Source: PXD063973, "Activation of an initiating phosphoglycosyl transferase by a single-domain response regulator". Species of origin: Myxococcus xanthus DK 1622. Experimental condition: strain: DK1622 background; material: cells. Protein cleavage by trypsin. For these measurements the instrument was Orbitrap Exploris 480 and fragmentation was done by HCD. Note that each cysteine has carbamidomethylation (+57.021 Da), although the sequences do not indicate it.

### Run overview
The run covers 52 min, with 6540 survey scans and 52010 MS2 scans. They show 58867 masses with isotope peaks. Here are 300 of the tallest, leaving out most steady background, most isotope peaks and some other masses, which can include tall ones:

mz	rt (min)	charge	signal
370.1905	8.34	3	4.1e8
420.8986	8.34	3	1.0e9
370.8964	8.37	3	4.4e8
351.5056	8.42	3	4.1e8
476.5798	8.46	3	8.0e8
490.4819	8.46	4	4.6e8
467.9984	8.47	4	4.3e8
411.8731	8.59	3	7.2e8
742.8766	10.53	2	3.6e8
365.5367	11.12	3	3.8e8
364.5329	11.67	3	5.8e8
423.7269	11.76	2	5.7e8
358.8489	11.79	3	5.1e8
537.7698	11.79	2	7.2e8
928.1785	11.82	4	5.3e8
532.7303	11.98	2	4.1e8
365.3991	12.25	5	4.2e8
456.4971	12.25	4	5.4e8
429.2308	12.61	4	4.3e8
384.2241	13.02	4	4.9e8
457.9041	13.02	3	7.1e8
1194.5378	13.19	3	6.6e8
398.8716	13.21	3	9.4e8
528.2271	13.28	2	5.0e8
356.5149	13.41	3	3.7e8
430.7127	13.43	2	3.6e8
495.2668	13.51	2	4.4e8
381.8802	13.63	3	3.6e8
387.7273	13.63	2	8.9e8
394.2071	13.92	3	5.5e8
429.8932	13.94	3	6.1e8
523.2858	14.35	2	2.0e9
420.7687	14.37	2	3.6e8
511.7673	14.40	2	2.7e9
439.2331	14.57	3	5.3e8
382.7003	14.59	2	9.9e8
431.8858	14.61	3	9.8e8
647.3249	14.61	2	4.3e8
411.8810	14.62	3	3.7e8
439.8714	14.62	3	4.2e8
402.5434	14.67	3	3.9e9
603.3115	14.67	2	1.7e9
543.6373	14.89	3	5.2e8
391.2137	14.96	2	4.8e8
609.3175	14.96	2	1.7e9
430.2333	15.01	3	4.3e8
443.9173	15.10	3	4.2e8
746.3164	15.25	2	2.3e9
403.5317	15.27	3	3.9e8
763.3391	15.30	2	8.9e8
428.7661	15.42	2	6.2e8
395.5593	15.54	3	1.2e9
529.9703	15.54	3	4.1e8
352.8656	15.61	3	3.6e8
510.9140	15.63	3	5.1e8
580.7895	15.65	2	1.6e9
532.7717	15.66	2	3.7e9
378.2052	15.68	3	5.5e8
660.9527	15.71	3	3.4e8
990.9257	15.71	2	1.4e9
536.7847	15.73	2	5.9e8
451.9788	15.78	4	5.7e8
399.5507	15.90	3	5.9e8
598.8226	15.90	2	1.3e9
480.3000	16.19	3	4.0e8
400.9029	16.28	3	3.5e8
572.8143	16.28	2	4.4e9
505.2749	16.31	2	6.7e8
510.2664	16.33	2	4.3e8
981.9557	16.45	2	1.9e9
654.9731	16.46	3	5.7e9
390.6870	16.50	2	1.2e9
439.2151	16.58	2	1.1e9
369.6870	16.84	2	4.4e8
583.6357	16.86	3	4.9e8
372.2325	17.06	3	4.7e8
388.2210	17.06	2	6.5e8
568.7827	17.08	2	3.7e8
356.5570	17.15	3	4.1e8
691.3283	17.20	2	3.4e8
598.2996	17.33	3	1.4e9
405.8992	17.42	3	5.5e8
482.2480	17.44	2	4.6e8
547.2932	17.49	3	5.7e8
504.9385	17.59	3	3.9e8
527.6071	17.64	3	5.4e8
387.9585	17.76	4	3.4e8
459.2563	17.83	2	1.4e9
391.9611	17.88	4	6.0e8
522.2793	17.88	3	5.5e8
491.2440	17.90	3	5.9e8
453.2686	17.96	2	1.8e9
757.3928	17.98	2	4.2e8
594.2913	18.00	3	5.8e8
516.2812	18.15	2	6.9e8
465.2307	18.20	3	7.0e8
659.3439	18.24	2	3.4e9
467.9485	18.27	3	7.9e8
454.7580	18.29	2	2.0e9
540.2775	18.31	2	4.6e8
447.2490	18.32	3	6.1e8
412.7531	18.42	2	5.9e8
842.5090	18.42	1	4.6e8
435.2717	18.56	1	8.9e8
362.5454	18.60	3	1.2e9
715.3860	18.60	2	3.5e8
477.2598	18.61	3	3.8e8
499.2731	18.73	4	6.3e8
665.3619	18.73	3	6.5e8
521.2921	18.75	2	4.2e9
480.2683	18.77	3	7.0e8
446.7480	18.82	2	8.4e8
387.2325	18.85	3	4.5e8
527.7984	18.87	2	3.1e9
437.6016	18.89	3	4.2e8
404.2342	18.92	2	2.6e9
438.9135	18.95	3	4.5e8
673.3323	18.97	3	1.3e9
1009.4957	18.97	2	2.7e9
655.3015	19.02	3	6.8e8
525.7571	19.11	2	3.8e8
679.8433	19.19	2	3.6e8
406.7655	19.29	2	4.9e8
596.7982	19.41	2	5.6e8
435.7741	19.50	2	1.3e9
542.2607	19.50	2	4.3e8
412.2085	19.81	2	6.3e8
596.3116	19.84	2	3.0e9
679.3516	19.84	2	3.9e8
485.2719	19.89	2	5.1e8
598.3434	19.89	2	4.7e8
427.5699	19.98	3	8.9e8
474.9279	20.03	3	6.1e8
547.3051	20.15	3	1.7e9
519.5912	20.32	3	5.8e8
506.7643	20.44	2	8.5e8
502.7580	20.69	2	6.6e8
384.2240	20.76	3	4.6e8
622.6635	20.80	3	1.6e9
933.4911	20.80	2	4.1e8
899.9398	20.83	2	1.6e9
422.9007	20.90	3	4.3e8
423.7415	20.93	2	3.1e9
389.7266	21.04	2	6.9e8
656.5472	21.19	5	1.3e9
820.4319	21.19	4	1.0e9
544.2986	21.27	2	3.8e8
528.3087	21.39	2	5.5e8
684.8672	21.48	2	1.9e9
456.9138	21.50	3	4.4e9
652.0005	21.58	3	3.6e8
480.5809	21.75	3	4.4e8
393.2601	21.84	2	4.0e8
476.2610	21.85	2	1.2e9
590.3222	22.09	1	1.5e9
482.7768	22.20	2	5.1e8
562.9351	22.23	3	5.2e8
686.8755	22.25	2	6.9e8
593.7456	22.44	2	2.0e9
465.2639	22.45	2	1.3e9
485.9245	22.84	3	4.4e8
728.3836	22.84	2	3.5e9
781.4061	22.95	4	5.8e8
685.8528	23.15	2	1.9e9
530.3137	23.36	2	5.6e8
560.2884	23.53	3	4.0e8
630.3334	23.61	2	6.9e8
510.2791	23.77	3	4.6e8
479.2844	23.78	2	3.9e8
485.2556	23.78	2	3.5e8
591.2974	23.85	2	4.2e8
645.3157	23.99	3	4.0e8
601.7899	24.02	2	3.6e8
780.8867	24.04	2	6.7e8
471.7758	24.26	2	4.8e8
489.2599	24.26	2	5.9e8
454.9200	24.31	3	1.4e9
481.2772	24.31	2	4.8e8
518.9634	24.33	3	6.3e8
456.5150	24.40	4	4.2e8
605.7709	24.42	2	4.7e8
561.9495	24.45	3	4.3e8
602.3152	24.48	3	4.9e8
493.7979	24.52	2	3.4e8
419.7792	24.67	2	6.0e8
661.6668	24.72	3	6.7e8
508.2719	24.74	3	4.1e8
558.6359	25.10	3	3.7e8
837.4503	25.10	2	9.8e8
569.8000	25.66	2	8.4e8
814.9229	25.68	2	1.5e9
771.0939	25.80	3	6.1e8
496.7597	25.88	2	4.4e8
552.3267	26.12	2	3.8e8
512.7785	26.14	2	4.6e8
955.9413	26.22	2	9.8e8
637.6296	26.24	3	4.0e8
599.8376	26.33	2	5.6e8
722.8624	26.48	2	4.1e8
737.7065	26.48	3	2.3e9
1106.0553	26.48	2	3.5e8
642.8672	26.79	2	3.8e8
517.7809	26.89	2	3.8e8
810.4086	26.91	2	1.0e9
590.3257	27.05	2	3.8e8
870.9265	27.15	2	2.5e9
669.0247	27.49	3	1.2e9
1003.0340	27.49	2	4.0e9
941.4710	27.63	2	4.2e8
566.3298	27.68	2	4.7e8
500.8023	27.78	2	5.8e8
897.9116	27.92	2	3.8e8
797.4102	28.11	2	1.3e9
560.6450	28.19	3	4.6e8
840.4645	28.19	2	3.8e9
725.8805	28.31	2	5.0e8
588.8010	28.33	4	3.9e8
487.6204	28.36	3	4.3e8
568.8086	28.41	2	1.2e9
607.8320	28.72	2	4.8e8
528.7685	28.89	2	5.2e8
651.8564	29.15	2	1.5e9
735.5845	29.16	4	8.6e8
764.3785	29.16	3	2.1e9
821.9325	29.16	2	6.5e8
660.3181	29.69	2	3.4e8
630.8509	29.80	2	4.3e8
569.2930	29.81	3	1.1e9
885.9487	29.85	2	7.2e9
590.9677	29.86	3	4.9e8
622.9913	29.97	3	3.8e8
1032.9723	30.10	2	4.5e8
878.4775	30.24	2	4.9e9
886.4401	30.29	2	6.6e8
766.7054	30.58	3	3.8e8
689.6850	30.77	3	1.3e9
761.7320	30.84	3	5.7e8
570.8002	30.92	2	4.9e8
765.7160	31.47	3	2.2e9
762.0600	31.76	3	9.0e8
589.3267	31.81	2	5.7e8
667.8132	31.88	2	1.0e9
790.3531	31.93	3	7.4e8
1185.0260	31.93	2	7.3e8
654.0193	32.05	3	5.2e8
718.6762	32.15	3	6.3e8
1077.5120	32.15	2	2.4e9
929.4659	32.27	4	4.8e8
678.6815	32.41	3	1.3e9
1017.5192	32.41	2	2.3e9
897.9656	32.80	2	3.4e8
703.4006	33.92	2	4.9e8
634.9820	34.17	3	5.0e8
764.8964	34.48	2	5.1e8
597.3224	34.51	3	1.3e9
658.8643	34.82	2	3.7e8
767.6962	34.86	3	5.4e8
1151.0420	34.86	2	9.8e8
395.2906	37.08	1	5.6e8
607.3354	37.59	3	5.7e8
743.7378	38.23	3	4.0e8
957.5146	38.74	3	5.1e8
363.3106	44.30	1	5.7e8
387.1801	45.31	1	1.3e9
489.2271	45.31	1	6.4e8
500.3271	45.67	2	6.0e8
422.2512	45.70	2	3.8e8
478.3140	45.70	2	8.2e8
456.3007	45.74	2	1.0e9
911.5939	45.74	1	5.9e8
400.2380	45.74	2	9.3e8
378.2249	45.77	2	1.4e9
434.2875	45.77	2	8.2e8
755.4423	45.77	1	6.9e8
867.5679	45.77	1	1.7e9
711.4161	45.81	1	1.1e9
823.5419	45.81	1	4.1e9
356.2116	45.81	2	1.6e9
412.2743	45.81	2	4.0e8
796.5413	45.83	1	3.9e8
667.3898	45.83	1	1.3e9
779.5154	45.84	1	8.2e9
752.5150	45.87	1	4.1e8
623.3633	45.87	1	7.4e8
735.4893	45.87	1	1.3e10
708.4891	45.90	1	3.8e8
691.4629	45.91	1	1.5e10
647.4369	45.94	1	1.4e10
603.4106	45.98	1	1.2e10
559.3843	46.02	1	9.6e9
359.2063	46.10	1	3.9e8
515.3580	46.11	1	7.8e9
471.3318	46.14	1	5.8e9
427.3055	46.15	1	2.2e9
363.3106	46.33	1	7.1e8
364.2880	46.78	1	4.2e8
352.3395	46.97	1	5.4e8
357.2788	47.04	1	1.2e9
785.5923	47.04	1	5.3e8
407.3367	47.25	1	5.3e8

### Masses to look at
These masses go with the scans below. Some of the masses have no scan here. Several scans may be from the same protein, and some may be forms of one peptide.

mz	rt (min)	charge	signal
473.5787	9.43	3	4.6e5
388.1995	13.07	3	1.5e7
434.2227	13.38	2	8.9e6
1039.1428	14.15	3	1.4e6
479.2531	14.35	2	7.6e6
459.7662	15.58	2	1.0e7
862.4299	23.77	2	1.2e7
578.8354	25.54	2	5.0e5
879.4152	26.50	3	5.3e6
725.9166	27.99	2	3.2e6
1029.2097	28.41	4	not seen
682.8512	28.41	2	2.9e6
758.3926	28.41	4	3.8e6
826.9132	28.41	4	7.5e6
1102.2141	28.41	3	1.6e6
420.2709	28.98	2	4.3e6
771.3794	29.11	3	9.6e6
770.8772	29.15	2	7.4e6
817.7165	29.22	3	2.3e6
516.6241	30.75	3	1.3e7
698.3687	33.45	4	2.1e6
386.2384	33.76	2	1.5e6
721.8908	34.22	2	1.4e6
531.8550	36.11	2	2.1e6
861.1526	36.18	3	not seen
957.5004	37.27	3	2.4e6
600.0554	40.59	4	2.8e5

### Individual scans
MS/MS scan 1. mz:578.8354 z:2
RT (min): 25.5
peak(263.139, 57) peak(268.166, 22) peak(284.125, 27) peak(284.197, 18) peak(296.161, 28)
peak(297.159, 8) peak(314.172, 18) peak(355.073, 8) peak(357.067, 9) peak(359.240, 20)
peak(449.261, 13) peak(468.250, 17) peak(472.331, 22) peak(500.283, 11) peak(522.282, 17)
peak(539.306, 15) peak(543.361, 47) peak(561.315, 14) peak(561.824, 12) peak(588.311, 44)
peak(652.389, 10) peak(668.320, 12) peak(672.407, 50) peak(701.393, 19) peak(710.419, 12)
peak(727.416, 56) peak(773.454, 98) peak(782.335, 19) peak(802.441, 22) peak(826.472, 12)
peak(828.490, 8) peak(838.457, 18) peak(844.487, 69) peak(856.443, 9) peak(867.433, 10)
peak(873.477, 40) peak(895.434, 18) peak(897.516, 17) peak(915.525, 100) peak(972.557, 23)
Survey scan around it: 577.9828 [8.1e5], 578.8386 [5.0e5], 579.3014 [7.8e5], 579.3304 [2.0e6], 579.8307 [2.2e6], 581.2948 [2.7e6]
Leading candidate: AIVATLGAIGDR
Estimated probability: 0.90
Protein: PBS lyase HEAT-like repeat protein (MXAN_1397, Q1DCG9)
Assigned peaks: 588.31 [y6], 701.39 [y7], 802.44 [y8], 873.48 [y9], 284.20 [b3]

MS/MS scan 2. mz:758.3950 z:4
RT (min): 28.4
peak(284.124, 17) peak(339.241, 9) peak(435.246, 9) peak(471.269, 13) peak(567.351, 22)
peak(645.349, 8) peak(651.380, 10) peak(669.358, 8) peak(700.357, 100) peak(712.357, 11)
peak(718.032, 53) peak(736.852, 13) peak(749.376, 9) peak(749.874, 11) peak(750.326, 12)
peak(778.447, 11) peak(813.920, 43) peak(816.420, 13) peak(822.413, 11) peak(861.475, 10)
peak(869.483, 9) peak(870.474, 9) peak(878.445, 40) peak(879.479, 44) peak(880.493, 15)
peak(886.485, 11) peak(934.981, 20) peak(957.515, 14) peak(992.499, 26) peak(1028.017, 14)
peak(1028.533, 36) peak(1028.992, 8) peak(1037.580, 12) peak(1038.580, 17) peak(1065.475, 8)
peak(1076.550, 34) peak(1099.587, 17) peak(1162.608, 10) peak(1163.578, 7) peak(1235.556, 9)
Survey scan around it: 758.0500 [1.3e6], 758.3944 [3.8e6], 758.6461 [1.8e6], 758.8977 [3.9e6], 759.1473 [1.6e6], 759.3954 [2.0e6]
Leading candidate: DIKPIPGGTPADLENLPGRVEFQDQAPR
Estimated probability: 0.90
Protein: TonB-dependent transporter Oar (oar, P38370)
Assigned peaks: 471.27 [y4], 700.36 [y12^2+], 813.92 [y14^2+], 878.45 [y15^2+], 934.98 [y16^2+], 992.50 [y17^2+], 1028.02 [y18^2+], 1076.55 [y19^2+], 718.03 [y19^3+], 567.35 [b5], 778.45 [b8], 1162.61 [b12], 861.48 [b9-H2O], 284.12 [internal-PAD], 339.24 [internal-IKP]

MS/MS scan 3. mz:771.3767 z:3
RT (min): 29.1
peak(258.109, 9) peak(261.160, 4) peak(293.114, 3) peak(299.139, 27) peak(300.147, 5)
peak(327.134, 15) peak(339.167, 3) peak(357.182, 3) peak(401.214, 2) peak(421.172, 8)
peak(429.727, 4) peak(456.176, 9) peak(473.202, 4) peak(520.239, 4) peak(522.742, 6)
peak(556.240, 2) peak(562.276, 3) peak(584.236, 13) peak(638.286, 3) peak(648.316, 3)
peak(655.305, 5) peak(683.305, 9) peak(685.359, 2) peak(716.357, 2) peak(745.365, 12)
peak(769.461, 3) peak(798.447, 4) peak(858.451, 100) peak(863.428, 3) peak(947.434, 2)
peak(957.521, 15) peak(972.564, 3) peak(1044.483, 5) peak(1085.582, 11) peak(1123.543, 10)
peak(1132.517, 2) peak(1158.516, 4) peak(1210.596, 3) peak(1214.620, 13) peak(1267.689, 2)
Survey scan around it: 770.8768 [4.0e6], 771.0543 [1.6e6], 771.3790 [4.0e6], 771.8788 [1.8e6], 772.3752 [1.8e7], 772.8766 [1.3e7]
Leading candidate: YYEQVPLNLMDRAFPGENR
Estimated probability: 0.35
Protein: TonB-dependent transporter Oar (oar, P38370), if the peptide is right
Assigned peaks: 327.13 [b2], 456.18 [b3], 584.24 [b4], 683.31 [b5], 1044.48 [y9-NH3], 522.74 [y9-NH3^2+], 299.14 [a2], 556.24 [a4], 655.31 [a5], 421.17 [internal-YEQ], 520.24 [internal-YEQV]
Looks chimeric with: GYLSPYFVTDPER/2 at m/z 772.37, with 401.21 [y3], 716.36 [y6], 863.43 [y7], 1123.54 [y9]

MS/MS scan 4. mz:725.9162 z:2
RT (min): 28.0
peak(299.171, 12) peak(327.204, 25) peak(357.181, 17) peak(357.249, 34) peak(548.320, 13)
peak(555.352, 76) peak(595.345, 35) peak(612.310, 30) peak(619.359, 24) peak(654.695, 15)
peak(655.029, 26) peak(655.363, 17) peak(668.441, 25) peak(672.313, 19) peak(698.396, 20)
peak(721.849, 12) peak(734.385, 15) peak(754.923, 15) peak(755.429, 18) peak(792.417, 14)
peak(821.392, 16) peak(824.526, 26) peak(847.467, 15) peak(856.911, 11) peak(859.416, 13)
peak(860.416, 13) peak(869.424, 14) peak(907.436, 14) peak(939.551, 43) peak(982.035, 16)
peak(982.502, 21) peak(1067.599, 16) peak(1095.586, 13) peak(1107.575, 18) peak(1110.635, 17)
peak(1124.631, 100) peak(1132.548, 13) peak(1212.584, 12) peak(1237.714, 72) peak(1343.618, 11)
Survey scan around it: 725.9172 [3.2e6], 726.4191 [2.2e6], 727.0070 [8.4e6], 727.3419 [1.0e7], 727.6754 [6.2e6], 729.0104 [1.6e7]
Leading candidate: NVLGQDGVIPTPIK
Estimated probability: 0.99
Protein: Pyruvate kinase (pyk, Q1D6L5)
Assigned peaks: 357.25 [y3], 555.35 [y5], 668.44 [y6], 824.53 [y8], 939.55 [y9], 1067.60 [y10], 1124.63 [y11], 1237.71 [y12], 619.36 [y12^2+], 327.20 [b3], 299.17 [internal-LGQ]

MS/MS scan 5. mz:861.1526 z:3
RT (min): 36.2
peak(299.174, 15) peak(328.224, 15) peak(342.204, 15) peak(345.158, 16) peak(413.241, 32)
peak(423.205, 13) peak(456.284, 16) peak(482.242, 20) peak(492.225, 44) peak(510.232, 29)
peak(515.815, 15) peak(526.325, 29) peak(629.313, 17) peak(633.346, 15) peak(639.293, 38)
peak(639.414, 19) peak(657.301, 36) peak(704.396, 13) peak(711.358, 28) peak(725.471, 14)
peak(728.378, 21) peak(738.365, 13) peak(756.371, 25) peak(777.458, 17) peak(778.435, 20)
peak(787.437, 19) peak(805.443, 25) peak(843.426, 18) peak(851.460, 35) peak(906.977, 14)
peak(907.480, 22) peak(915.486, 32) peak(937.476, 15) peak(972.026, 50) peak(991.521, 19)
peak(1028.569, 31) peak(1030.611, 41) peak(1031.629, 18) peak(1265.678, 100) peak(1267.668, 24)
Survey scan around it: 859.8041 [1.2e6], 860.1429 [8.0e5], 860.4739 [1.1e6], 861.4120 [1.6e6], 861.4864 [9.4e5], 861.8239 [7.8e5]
Leading candidate: ALLDLLLQEQQSAQPHAAAPVLVR
Estimated probability: 0.90
Protein: Non-ribosomal peptide synthetase (MXAN_3618, Q1D6B8)
Assigned peaks: 725.47 [y7], 1030.61 [y10], 515.82 [y10^2+], 851.46 [y16^2+], 915.49 [y17^2+], 972.03 [y18^2+], 1028.57 [y19^2+], 413.24 [b4], 526.33 [b5], 639.41 [b6], 778.44 [y15-NH3^2+], 906.98 [y17-NH3^2+], 991.52 [b19-NH3^2+], 342.20 [internal-LLD], 907.48 [y17-NH3^2+ 13C]

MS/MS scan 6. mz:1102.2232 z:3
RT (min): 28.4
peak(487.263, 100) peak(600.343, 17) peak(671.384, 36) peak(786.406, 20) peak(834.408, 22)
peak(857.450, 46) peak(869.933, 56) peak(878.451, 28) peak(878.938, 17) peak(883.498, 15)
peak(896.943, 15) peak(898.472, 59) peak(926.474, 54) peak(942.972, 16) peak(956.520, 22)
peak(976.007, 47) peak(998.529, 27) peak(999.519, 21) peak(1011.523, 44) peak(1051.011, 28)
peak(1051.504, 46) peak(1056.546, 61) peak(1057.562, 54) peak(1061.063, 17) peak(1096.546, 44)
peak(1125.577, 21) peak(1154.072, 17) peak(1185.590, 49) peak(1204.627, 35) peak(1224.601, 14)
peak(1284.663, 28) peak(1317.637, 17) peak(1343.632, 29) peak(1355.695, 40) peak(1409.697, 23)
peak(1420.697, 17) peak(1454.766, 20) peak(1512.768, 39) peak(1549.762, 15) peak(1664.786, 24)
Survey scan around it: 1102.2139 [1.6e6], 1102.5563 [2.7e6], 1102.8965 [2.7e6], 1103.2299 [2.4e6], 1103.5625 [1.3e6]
Leading candidate: TLNALRVDDEGNTIKDETDFTVADAIPGSAR
Estimated probability: 0.90
Protein: TonB-dependent transporter Oar (oar, P38370)
Assigned peaks: 487.26 [y5], 600.34 [y6], 671.38 [y7], 786.41 [y8], 857.45 [y9], 956.52 [y10], 1057.56 [y11], 1204.63 [y12], 1420.70 [y14], 1549.76 [y15], 1664.79 [y16], 896.94 [y17^2+], 1154.07 [y22^2+], 883.50 [b8], 998.53 [b9], 1512.77 [b14], 878.45 [b16^2+], 942.97 [b17^2+], 1051.01 [b19^2+], 1224.60 [b22^2+], 1317.64 [b24^2+], 1409.70 [b26^2+], 869.93 [b16-NH3^2+], 1096.55 [precursor-NH3^3+], 1051.50 [b19^2+ 13C]

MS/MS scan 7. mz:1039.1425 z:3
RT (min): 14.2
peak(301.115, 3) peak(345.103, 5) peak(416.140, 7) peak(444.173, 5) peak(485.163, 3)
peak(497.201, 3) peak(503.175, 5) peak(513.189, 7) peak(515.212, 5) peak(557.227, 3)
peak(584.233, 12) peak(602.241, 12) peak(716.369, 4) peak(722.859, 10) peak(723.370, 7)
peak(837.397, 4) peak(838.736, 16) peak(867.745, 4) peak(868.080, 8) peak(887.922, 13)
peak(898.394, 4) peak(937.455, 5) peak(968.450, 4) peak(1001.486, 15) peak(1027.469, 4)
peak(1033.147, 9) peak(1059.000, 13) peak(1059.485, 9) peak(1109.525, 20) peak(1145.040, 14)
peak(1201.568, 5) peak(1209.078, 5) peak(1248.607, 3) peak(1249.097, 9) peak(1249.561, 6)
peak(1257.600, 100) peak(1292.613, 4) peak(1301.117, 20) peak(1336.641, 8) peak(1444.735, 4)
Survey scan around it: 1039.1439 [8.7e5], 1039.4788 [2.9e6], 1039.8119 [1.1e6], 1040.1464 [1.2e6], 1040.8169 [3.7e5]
Leading candidate: VDGGDASPQATDGAVTNDSRPATTDEAAAQAR
Estimated probability: 0.90
Protein: Uncharacterized protein (MXAN_3056, Q1D7V9)
Assigned peaks: 716.37 [y7], 1444.74 [y14], 722.86 [y14^2+], 837.40 [y16^2+], 887.92 [y17^2+], 937.46 [y18^2+], 1001.49 [y20^2+], 1059.00 [y21^2+], 1109.53 [y22^2+], 1145.04 [y23^2+], 1209.08 [y24^2+], 1257.60 [y25^2+], 1301.12 [y26^2+], 1336.64 [y27^2+], 444.17 [b5], 515.21 [b6], 602.24 [b7], 898.39 [b10], 1248.61 [y25-H2O^2+], 1249.10 [y25-NH3^2+], 1292.61 [y26-NH3^2+], 497.20 [b6-H2O], 584.23 [b7-H2O], 1033.15 [precursor-H2O^3+], 301.12 [internal-GGDA], 345.10 [internal-DGGD]

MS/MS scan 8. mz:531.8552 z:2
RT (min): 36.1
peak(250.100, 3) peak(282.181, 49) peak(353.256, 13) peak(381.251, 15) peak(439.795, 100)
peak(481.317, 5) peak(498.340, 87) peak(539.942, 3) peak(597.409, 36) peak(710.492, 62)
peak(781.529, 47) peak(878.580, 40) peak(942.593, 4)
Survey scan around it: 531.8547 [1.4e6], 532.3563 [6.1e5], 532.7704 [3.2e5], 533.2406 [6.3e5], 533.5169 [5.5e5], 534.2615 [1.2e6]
Leading candidate: AIPALVPLLR
Estimated probability: 0.99
Protein: PBS lyase HEAT-like repeat protein (MXAN_1397, Q1DCG9)
Assigned peaks: 498.34 [y4], 597.41 [y5], 710.49 [y6], 781.53 [y7], 878.58 [y8], 439.80 [y8^2+], 282.18 [b3], 481.32 [y4-NH3], 381.25 [internal-PALV]

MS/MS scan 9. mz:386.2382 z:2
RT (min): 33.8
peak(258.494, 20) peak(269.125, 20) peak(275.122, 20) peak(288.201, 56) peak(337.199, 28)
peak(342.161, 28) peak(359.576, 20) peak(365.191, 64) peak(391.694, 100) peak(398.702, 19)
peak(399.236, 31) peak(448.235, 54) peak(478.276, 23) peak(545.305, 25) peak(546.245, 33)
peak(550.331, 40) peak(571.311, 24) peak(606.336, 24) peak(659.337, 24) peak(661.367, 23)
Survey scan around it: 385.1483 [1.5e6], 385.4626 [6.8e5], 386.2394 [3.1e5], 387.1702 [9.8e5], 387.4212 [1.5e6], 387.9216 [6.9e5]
Leading candidate: no reliable match

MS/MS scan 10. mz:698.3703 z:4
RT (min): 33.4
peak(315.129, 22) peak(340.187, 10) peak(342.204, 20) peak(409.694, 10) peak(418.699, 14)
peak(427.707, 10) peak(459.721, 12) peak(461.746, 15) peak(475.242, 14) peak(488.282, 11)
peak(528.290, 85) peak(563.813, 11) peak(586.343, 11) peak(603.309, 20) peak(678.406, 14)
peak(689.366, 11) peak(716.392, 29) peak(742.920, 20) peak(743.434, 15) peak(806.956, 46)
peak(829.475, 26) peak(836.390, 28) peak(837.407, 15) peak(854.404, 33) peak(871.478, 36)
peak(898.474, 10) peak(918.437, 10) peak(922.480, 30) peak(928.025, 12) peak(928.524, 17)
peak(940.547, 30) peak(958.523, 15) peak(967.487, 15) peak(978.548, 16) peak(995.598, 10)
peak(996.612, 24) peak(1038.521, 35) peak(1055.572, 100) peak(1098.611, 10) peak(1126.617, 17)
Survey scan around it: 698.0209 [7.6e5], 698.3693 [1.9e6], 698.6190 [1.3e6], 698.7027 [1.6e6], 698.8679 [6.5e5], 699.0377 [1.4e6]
Leading candidate: SSHEPSPLTLEQEALLREELVSLGR
Estimated probability: 0.90
Protein: Uncharacterized protein (MXAN_3056, Q1D7V9)
Assigned peaks: 586.34 [y10^2+], 678.41 [y12^2+], 742.92 [y13^2+], 806.96 [y14^2+], 871.48 [y15^2+], 928.03 [y16^2+], 978.55 [y17^2+], 918.44 [b9-H2O], 459.72 [b9-H2O^2+], 928.52 [y16^2+ 13C]

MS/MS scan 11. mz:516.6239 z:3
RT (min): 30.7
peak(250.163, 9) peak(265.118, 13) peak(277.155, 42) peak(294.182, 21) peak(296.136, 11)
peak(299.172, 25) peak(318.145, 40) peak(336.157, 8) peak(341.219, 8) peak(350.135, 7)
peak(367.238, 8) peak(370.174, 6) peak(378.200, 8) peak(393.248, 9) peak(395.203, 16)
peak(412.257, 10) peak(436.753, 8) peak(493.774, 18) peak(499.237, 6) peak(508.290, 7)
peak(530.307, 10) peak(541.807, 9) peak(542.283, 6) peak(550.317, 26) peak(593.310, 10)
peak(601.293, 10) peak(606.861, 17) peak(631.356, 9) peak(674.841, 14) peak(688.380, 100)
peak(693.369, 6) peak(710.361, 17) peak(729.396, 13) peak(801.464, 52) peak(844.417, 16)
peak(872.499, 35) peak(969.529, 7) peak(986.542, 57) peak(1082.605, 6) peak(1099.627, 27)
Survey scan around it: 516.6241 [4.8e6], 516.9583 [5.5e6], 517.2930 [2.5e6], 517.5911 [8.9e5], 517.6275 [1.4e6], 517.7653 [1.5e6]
Leading candidate: ATYLLNALGTHVFK
Estimated probability: 0.99
Protein: TonB-dependent transporter Oar (oar, P38370)
Assigned peaks: 294.18 [y2], 393.25 [y3], 530.31 [y4], 631.36 [y5], 688.38 [y6], 801.46 [y7], 872.50 [y8], 436.75 [y8^2+], 986.54 [y9], 493.77 [y9^2+], 1099.63 [y10], 550.32 [y10^2+], 606.86 [y11^2+], 336.16 [b3], 277.16 [y2-NH3], 1082.61 [y10-NH3], 541.81 [y10-NH3^2+], 318.15 [b3-H2O], 729.40 [b7-H2O], 265.12 [internal-TY], 296.14 [internal-GTH], 299.17 [internal-LNA], 341.22 [internal-LLN], 378.20 [internal-TYL], 395.20 [internal-GTHV], 412.26 [internal-LLNA]

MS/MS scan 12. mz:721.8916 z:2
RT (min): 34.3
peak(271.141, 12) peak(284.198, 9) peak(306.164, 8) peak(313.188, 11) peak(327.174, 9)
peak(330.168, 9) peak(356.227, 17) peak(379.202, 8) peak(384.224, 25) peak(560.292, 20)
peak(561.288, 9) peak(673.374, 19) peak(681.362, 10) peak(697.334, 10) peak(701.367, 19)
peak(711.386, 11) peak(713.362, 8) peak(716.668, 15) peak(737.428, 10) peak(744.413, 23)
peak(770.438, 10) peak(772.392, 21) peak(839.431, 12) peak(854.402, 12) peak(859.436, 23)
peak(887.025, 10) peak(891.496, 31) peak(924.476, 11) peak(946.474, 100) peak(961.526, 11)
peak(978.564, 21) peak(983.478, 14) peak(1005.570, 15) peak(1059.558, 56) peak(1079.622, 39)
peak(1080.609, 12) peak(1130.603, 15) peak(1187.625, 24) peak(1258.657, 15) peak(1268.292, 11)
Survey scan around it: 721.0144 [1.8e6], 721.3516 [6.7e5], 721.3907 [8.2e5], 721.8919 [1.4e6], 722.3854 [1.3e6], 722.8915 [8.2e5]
Leading candidate: ALAGAISDAIQAWR
Estimated probability: 0.99
Protein: Metal-dependent carboxypeptidase (MXAN_5988, Q1CZQ0)
Assigned peaks: 560.29 [y4], 673.37 [y5], 744.41 [y6], 859.44 [y7], 946.47 [y8], 1059.56 [y9], 1130.60 [y10], 1187.63 [y11], 1258.66 [y12], 313.19 [b4], 384.22 [b5], 681.36 [b8-H2O], 356.23 [a5]

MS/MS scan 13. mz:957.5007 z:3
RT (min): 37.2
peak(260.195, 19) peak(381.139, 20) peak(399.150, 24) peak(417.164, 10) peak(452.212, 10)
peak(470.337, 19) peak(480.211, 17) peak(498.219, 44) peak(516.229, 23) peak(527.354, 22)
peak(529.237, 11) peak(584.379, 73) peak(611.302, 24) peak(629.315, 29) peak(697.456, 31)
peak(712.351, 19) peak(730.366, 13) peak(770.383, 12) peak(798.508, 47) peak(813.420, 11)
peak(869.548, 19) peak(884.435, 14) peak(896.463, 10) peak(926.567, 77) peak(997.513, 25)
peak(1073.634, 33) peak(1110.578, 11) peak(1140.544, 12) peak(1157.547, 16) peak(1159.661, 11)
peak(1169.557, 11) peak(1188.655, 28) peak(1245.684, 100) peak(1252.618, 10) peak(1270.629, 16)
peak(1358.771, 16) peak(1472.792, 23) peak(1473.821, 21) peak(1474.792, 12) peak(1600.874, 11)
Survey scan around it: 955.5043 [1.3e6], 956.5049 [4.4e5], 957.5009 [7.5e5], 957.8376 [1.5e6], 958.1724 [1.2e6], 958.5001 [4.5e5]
Leading candidate: EEGTVITGQNQLQNLGDFGATLGGPILK
Estimated probability: 0.99
Protein: TonB-dependent transporter Oar (oar, P38370)
Assigned peaks: 260.20 [y2], 470.34 [y4], 527.35 [y5], 584.38 [y6], 697.46 [y7], 798.51 [y8], 869.55 [y9], 926.57 [y10], 1073.63 [y11], 1188.66 [y12], 1245.68 [y13], 1358.77 [y14], 1472.79 [y15], 1600.87 [y16], 417.16 [b4], 516.23 [b5], 629.32 [b6], 730.37 [b7], 1157.55 [b11], 1270.63 [b12], 399.15 [b4-H2O], 498.22 [b5-H2O], 611.30 [b6-H2O], 712.35 [b7-H2O], 1252.62 [b12-H2O]

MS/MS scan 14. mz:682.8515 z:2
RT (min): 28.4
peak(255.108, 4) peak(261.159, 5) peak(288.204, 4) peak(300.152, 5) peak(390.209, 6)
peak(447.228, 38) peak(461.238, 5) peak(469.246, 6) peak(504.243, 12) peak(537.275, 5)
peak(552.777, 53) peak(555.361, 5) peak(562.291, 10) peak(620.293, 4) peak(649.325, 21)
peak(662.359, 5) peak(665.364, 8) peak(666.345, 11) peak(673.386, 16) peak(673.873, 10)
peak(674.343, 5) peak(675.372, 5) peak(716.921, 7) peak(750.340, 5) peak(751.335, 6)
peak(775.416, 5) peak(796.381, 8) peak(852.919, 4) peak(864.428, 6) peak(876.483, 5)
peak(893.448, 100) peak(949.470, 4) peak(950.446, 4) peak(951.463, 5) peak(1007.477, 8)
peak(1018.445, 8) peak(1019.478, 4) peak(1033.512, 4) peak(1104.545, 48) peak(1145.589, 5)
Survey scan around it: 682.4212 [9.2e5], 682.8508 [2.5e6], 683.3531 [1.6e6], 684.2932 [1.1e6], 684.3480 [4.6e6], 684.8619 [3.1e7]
Leading candidate: FIPNPFSTASGAR
Estimated probability: 0.99
Protein: Non-ribosomal peptide synthetase (MXAN_3618, Q1D6B8)
Assigned peaks: 390.21 [y4], 461.24 [y5], 562.29 [y6], 649.33 [y7], 796.38 [y8], 893.45 [y9], 447.23 [y9^2+], 1007.48 [y10], 504.24 [y10^2+], 1104.55 [y11], 552.78 [y11^2+], 261.16 [b2], 674.34 [precursor-NH3^2+]

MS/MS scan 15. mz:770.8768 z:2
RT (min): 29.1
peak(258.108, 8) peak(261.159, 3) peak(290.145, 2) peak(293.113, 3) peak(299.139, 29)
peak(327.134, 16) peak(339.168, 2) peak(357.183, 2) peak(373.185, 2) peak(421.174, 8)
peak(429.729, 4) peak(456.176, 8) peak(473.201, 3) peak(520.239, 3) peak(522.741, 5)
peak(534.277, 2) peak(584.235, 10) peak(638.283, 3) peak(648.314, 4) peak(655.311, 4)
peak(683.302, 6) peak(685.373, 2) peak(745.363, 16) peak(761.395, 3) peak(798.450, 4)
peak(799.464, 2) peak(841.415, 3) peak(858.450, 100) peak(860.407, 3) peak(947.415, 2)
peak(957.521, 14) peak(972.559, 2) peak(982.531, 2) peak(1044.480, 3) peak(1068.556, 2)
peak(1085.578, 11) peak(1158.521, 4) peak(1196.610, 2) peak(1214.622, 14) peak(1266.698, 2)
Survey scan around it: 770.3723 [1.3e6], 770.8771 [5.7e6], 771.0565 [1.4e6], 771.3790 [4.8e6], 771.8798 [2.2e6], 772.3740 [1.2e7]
Leading candidate: YYEQVPLNLMDR
Estimated probability: 0.99
Protein: TonB-dependent transporter Oar (oar, P38370)
Assigned peaks: 290.15 [y2], 648.31 [y5], 761.40 [y6], 858.45 [y7], 429.73 [y7^2+], 957.52 [y8], 1085.58 [y9], 1214.62 [y10], 327.13 [b2], 456.18 [b3], 584.24 [b4], 683.30 [b5], 1068.56 [y9-NH3], 1196.61 [y10-H2O], 299.14 [a2], 655.31 [a5], 258.11 [internal-EQ], 293.11 [internal-YE], 421.17 [internal-YEQ], 520.24 [internal-YEQV]

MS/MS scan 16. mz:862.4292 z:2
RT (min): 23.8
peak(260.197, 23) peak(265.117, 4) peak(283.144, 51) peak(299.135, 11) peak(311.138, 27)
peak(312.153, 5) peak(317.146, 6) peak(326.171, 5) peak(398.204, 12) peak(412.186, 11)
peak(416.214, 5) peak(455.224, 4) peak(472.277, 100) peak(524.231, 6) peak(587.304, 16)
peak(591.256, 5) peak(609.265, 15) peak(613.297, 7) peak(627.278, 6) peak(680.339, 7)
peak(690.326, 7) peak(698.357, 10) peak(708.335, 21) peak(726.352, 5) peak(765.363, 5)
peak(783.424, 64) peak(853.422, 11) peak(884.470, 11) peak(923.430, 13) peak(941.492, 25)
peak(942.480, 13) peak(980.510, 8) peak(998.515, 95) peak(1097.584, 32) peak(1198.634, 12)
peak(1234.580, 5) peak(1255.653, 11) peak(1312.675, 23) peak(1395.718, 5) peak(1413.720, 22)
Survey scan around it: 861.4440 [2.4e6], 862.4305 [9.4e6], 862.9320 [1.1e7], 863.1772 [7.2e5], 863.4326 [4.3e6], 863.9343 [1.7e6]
Leading candidate: FYTGGTVGGTPVDPDIK
Estimated probability: 0.99
Protein: TonB-dependent transporter Oar (oar, P38370)
Assigned peaks: 260.20 [y2], 472.28 [y4], 587.30 [y5], 783.42 [y7], 884.47 [y8], 941.49 [y9], 998.52 [y10], 1097.58 [y11], 1198.63 [y12], 1255.65 [y13], 1312.68 [y14], 1413.72 [y15], 311.14 [b2], 412.19 [b3], 627.28 [b6], 726.35 [b7], 980.51 [y10-H2O], 1395.72 [y15-H2O], 698.36 [y15-H2O^2+], 609.27 [b6-H2O], 708.34 [b7-H2O], 765.36 [b8-H2O], 923.43 [b10-H2O], 1234.58 [b13-H2O], 283.14 [a2], 853.42 [precursor-H2O^2+], 265.12 [internal-YT], 312.15 [internal-PVD], 317.15 [internal-TGGT], 326.17 [internal-PDI], 524.23 [internal-PVDPD]

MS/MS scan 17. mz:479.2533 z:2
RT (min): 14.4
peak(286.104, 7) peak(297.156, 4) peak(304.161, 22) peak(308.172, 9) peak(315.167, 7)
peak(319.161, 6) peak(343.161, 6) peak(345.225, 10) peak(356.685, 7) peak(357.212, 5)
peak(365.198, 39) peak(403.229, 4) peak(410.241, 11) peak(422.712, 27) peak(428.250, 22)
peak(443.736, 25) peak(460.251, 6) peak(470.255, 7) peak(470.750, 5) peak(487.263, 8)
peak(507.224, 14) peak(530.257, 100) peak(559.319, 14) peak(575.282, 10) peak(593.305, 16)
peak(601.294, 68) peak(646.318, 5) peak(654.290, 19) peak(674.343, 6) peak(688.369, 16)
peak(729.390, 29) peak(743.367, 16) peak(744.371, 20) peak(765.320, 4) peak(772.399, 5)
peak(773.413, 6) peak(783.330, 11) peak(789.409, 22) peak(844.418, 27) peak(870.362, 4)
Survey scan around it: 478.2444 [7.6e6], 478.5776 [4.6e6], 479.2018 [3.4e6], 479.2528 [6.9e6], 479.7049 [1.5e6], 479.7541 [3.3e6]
Leading candidate: APTEGVLDR
Estimated probability: 0.90
Protein: Uncharacterized protein (MXAN_3056, Q1D7V9)
Assigned peaks: 403.23 [y3], 559.32 [y5], 789.41 [y7], 443.74 [y8^2+]
Looks chimeric with: SSEFGMGDK/2 at m/z 479.20, with 319.16 [y3], 507.22 [y5], 654.29 [y6], 783.33 [y7], 870.36 [y8]

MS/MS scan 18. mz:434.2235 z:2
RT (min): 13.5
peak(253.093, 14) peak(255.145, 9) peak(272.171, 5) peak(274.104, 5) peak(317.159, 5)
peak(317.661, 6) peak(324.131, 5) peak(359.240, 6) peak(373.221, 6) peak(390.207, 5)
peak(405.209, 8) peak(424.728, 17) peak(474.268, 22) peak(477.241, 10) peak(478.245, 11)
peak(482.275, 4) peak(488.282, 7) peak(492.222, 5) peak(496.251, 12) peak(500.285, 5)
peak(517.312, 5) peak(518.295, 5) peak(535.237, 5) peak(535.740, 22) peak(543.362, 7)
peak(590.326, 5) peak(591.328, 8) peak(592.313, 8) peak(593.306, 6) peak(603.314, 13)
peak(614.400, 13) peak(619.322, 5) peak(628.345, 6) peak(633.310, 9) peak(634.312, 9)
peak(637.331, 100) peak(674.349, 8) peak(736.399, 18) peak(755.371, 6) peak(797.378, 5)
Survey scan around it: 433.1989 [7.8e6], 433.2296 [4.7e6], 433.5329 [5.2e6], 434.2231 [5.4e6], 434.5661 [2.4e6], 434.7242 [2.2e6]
Leading candidate: MVYTTPR
Estimated probability: 0.99
Protein: TonB-dependent transporter Oar (oar, P38370)
Assigned peaks: 272.17 [y2], 373.22 [y3], 474.27 [y4], 637.33 [y5], 736.40 [y6], 255.15 [y2-NH3], 619.32 [y5-H2O]
Looks chimeric with: RLETQADEALR/3 at m/z 434.57, with 359.24 [y3], 488.28 [y4], 500.29 [b4], 603.31 [y5], 628.35 [b5], 674.35 [y6]

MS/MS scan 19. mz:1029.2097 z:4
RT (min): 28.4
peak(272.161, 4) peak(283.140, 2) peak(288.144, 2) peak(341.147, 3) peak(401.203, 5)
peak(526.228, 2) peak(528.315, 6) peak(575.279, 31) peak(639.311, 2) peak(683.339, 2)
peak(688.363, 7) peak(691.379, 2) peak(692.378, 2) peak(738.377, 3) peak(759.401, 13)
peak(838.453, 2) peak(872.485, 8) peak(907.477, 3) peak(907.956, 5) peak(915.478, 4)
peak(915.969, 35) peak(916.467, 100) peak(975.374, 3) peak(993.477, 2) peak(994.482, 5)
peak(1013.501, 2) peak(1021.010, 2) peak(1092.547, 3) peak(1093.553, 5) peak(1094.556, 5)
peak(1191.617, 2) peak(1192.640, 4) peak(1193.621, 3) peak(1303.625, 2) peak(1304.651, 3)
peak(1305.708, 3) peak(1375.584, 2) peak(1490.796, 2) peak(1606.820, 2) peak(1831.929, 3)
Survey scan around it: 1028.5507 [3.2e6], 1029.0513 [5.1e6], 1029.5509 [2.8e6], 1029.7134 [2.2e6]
Leading candidate: SLAEPGQGTATSCDPSSFESQQATCNTDSNLLAIPESSR
Estimated probability: 0.60
Protein: TonB-dependent transporter Oar (oar, P38370), if the peptide is right
Assigned peaks: 575.28 [y5], 288.14 [y5^2+], 688.36 [y6], 759.40 [y7], 872.49 [y8], 272.16 [b3], 401.20 [b4], 683.34 [b7], 1013.50 [b11], 1375.58 [b14], 283.14 [internal-PGQ]
Looks chimeric with: LIPQDGQLVVCAAYPNAVK/2 at m/z 1028.55, with 528.32 [y5], 691.38 [y6], 1092.55 [y10], 1191.62 [y11]

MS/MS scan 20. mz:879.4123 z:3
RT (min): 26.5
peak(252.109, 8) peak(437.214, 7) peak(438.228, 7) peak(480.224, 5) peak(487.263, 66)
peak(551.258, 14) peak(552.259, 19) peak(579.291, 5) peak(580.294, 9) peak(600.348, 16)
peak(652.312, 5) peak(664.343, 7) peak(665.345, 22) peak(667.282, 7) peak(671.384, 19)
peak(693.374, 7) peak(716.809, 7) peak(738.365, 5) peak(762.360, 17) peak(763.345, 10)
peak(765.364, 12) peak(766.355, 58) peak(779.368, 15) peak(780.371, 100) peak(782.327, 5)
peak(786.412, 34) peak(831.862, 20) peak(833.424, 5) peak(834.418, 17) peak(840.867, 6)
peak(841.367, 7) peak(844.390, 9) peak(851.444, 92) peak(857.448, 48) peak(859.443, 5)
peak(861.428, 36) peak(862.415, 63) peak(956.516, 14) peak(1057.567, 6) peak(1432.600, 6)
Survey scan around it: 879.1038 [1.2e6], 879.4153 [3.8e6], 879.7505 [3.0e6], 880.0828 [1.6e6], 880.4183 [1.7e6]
Against scan 6, the neutral mass is about 668.43 Da lighter. Shared peaks include that scan's y5, y6, y7, y8, y9, y10 and y11. Moved by the same mass, divided by the ion's charge: that scan's b19^2+ to 716.81 (b13^2+ here).
Leading candidate: VDDEGNTIKDETDFTVADAIPGSAR
Estimated probability: 0.90
Protein: TonB-dependent transporter Oar (oar, P38370)
Assigned peaks: 487.26 [y5], 600.35 [y6], 671.38 [y7], 786.41 [y8], 857.45 [y9], 956.52 [y10], 1057.57 [y11], 1432.60 [b13], 716.81 [b13^2+], 840.87 [b15^2+], 831.86 [b15-H2O^2+], 841.37 [b15^2+ 13C]

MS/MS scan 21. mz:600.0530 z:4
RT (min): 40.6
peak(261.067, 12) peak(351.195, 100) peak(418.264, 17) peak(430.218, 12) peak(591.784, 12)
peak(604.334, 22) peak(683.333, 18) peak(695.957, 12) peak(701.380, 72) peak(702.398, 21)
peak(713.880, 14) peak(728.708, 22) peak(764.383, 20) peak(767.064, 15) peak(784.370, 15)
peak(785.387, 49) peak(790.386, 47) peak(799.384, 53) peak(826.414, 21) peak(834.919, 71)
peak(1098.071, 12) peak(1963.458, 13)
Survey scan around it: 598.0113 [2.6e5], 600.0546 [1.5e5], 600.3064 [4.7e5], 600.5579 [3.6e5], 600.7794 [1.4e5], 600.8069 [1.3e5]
Leading candidate: no peptide assigned

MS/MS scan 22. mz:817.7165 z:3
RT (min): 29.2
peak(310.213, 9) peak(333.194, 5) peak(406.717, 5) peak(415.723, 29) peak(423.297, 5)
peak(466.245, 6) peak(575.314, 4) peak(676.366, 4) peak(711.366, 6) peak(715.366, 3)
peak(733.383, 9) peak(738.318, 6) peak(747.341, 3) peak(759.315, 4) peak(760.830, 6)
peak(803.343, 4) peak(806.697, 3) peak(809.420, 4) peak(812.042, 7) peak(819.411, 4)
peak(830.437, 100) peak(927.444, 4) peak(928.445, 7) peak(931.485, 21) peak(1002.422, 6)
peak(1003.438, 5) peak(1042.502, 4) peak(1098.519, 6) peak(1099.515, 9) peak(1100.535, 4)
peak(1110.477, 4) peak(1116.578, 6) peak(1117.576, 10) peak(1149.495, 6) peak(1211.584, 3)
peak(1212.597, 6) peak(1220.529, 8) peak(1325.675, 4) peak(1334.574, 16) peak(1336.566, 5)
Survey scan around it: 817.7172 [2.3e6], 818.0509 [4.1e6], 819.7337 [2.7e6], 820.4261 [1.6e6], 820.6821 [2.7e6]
Leading candidate: SGSNEFHGSVFANWTPGTLEGTR
Estimated probability: 0.99
Protein: TonB-dependent transporter Oar (oar, P38370)
Assigned peaks: 575.31 [y5], 676.37 [y6], 733.38 [y7], 830.44 [y8], 415.72 [y8^2+], 931.49 [y9], 466.25 [y9^2+], 1117.58 [y10], 759.32 [b7], 1002.42 [b10], 1149.50 [b11], 1220.53 [b12], 1334.57 [b13], 760.83 [b14^2+], 715.37 [y7-H2O], 406.72 [y8-H2O^2+], 1100.54 [y10-NH3], 812.04 [precursor-NH3^3+]

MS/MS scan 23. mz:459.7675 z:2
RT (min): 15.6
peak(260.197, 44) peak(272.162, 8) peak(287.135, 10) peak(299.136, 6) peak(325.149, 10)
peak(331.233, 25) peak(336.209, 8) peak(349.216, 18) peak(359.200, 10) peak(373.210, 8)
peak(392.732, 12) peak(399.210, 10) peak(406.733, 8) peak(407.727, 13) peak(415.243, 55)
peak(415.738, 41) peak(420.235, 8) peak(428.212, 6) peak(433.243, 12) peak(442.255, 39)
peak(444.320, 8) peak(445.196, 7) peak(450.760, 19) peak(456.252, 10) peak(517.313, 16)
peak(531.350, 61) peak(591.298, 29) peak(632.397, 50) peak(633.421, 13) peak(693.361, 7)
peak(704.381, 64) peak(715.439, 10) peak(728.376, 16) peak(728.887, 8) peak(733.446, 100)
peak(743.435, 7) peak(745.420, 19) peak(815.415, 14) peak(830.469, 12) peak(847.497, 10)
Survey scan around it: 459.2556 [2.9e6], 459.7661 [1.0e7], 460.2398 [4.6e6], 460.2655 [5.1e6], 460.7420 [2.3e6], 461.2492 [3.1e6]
Leading candidate: ANTTSLALK
Estimated probability: 0.99
Protein: TonB-dependent transporter Oar (oar, P38370)
Assigned peaks: 260.20 [y2], 331.23 [y3], 444.32 [y4], 531.35 [y5], 632.40 [y6], 733.45 [y7], 847.50 [y8], 287.14 [b3], 715.44 [y7-H2O], 830.47 [y8-NH3], 415.24 [y8-H2O^2+], 415.74 [y8-NH3^2+], 450.76 [precursor-H2O^2+], 272.16 [internal-SLA], 373.21 [internal-TSLA]

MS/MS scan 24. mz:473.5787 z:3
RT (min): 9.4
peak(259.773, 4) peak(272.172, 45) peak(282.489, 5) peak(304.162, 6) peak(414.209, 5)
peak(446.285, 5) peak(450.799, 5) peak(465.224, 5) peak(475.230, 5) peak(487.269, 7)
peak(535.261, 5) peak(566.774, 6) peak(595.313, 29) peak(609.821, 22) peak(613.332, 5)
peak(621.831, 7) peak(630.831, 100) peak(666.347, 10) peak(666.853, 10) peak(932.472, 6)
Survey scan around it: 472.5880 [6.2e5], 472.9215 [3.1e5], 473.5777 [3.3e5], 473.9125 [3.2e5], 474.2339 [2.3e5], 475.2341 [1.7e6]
Leading candidate: SAATRPLSTETER
Estimated probability: 0.90
Protein: Non-ribosomal peptide synthetase (MXAN_3618, Q1D6B8)
Assigned peaks: 304.16 [y2], 932.47 [y8], 595.31 [y10^2+], 630.83 [y11^2+], 666.35 [y12^2+], 487.27 [b5], 621.83 [y11-H2O^2+], 666.85 [y12^2+ 13C]

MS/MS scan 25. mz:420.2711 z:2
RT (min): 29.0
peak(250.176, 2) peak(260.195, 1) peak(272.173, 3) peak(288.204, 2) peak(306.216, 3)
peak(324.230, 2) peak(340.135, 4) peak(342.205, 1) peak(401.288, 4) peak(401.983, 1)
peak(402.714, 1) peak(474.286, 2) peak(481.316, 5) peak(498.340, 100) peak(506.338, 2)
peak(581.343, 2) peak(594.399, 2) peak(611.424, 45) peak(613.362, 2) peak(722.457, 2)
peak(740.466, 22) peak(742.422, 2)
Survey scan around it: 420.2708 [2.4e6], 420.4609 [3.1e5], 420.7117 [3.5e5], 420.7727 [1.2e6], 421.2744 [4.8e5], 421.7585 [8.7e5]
Leading candidate: VELPLLR
Estimated probability: 0.90
Competing matches: VEIPLLR (prob. 0.05)
I/L variants: identical fragment masses.
Protein: Non-ribosomal peptide synthetase (MXAN_3618, Q1D6B8)
Assigned peaks under the best match: 288.20 [y2], 401.29 [y3], 498.34 [y4], 611.42 [y5], 306.22 [y5^2+], 740.47 [y6], 342.21 [b3], 481.32 [y4-NH3], 594.40 [y5-NH3], 722.46 [y6-H2O], 324.23 [internal-LPL]

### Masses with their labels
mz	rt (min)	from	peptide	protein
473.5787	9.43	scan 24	SAATRPLSTETER	Non-ribosomal peptide synthetase (Q1D6B8)
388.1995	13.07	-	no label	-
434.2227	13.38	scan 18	MVYTTPR	oar
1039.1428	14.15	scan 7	VDGGDASPQATDGAVTNDSRPATTDEAAAQAR	Uncharacterized protein (Q1D7V9)
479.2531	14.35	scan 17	APTEGVLDR	Uncharacterized protein (Q1D7V9)
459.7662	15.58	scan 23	ANTTSLALK	oar
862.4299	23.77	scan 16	FYTGGTVGGTPVDPDIK	oar
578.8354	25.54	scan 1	AIVATLGAIGDR	PBS lyase HEAT-like repeat protein (Q1DCG9)
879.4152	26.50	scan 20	VDDEGNTIKDETDFTVADAIPGSAR	oar
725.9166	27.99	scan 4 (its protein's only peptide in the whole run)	NVLGQDGVIPTPIK	pyk (rests on one peptide)
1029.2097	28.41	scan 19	SLAEPGQGTATSCDPSSFESQQATCNTDSNLLAIPESSR (uncertain)	oar, if the peptide is right
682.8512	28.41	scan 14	FIPNPFSTASGAR	Non-ribosomal peptide synthetase (Q1D6B8)
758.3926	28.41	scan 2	DIKPIPGGTPADLENLPGRVEFQDQAPR	oar
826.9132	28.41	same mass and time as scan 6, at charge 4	TLNALRVDDEGNTIKDETDFTVADAIPGSAR	oar
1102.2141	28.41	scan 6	TLNALRVDDEGNTIKDETDFTVADAIPGSAR	oar
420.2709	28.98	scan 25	VELPLLR	Non-ribosomal peptide synthetase (Q1D6B8)
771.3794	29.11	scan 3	YYEQVPLNLMDRAFPGENR (only a guess)	oar, if the peptide is right
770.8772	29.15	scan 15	YYEQVPLNLMDR	oar
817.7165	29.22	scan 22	SGSNEFHGSVFANWTPGTLEGTR	oar
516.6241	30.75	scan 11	ATYLLNALGTHVFK	oar
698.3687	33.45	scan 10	SSHEPSPLTLEQEALLREELVSLGR	Uncharacterized protein (Q1D7V9)
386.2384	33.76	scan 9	no label	-
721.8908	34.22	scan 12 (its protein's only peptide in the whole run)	ALAGAISDAIQAWR	Metal-dependent carboxypeptidase (Q1CZQ0) (rests on one peptide)
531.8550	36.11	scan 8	AIPALVPLLR	PBS lyase HEAT-like repeat protein (Q1DCG9)
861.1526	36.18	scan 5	ALLDLLLQEQQSAQPHAAAPVLVR	Non-ribosomal peptide synthetase (Q1D6B8)
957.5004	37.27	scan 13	EEGTVITGQNQLQNLGDFGATLGGPILK	oar
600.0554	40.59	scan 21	no label	-

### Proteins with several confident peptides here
- Scans 1 and 8: 2 peptides of PBS lyase HEAT-like repeat protein (MXAN_1397, Q1DCG9). These scans cover residues 115-126 and 128-137 of its 531 residues.
- Scans 2, 6, 11, 13, 15, 16, 18, 20, 22 and 23: 10 peptides of TonB-dependent transporter Oar (oar, P38370). These scans cover residues 244-266, 271-298, 319-349, 418-426, 471-477, 531-544, 678-689, 745-761 and 999-1026 of its 1061 residues. Scans 3 and 19 may belong here too.
- Scans 5, 14, 24 and 25: 4 peptides of Non-ribosomal peptide synthetase (MXAN_3618, Q1D6B8). These scans cover residues 17-40, 1940-1952, 2080-2092 and 2610-2616 of its 4567 residues.
- Scans 7, 10 and 17: 3 peptides of Uncharacterized protein (MXAN_3056, Q1D7V9). These scans cover residues 65-73, 181-205 and 387-418 of its 479 residues.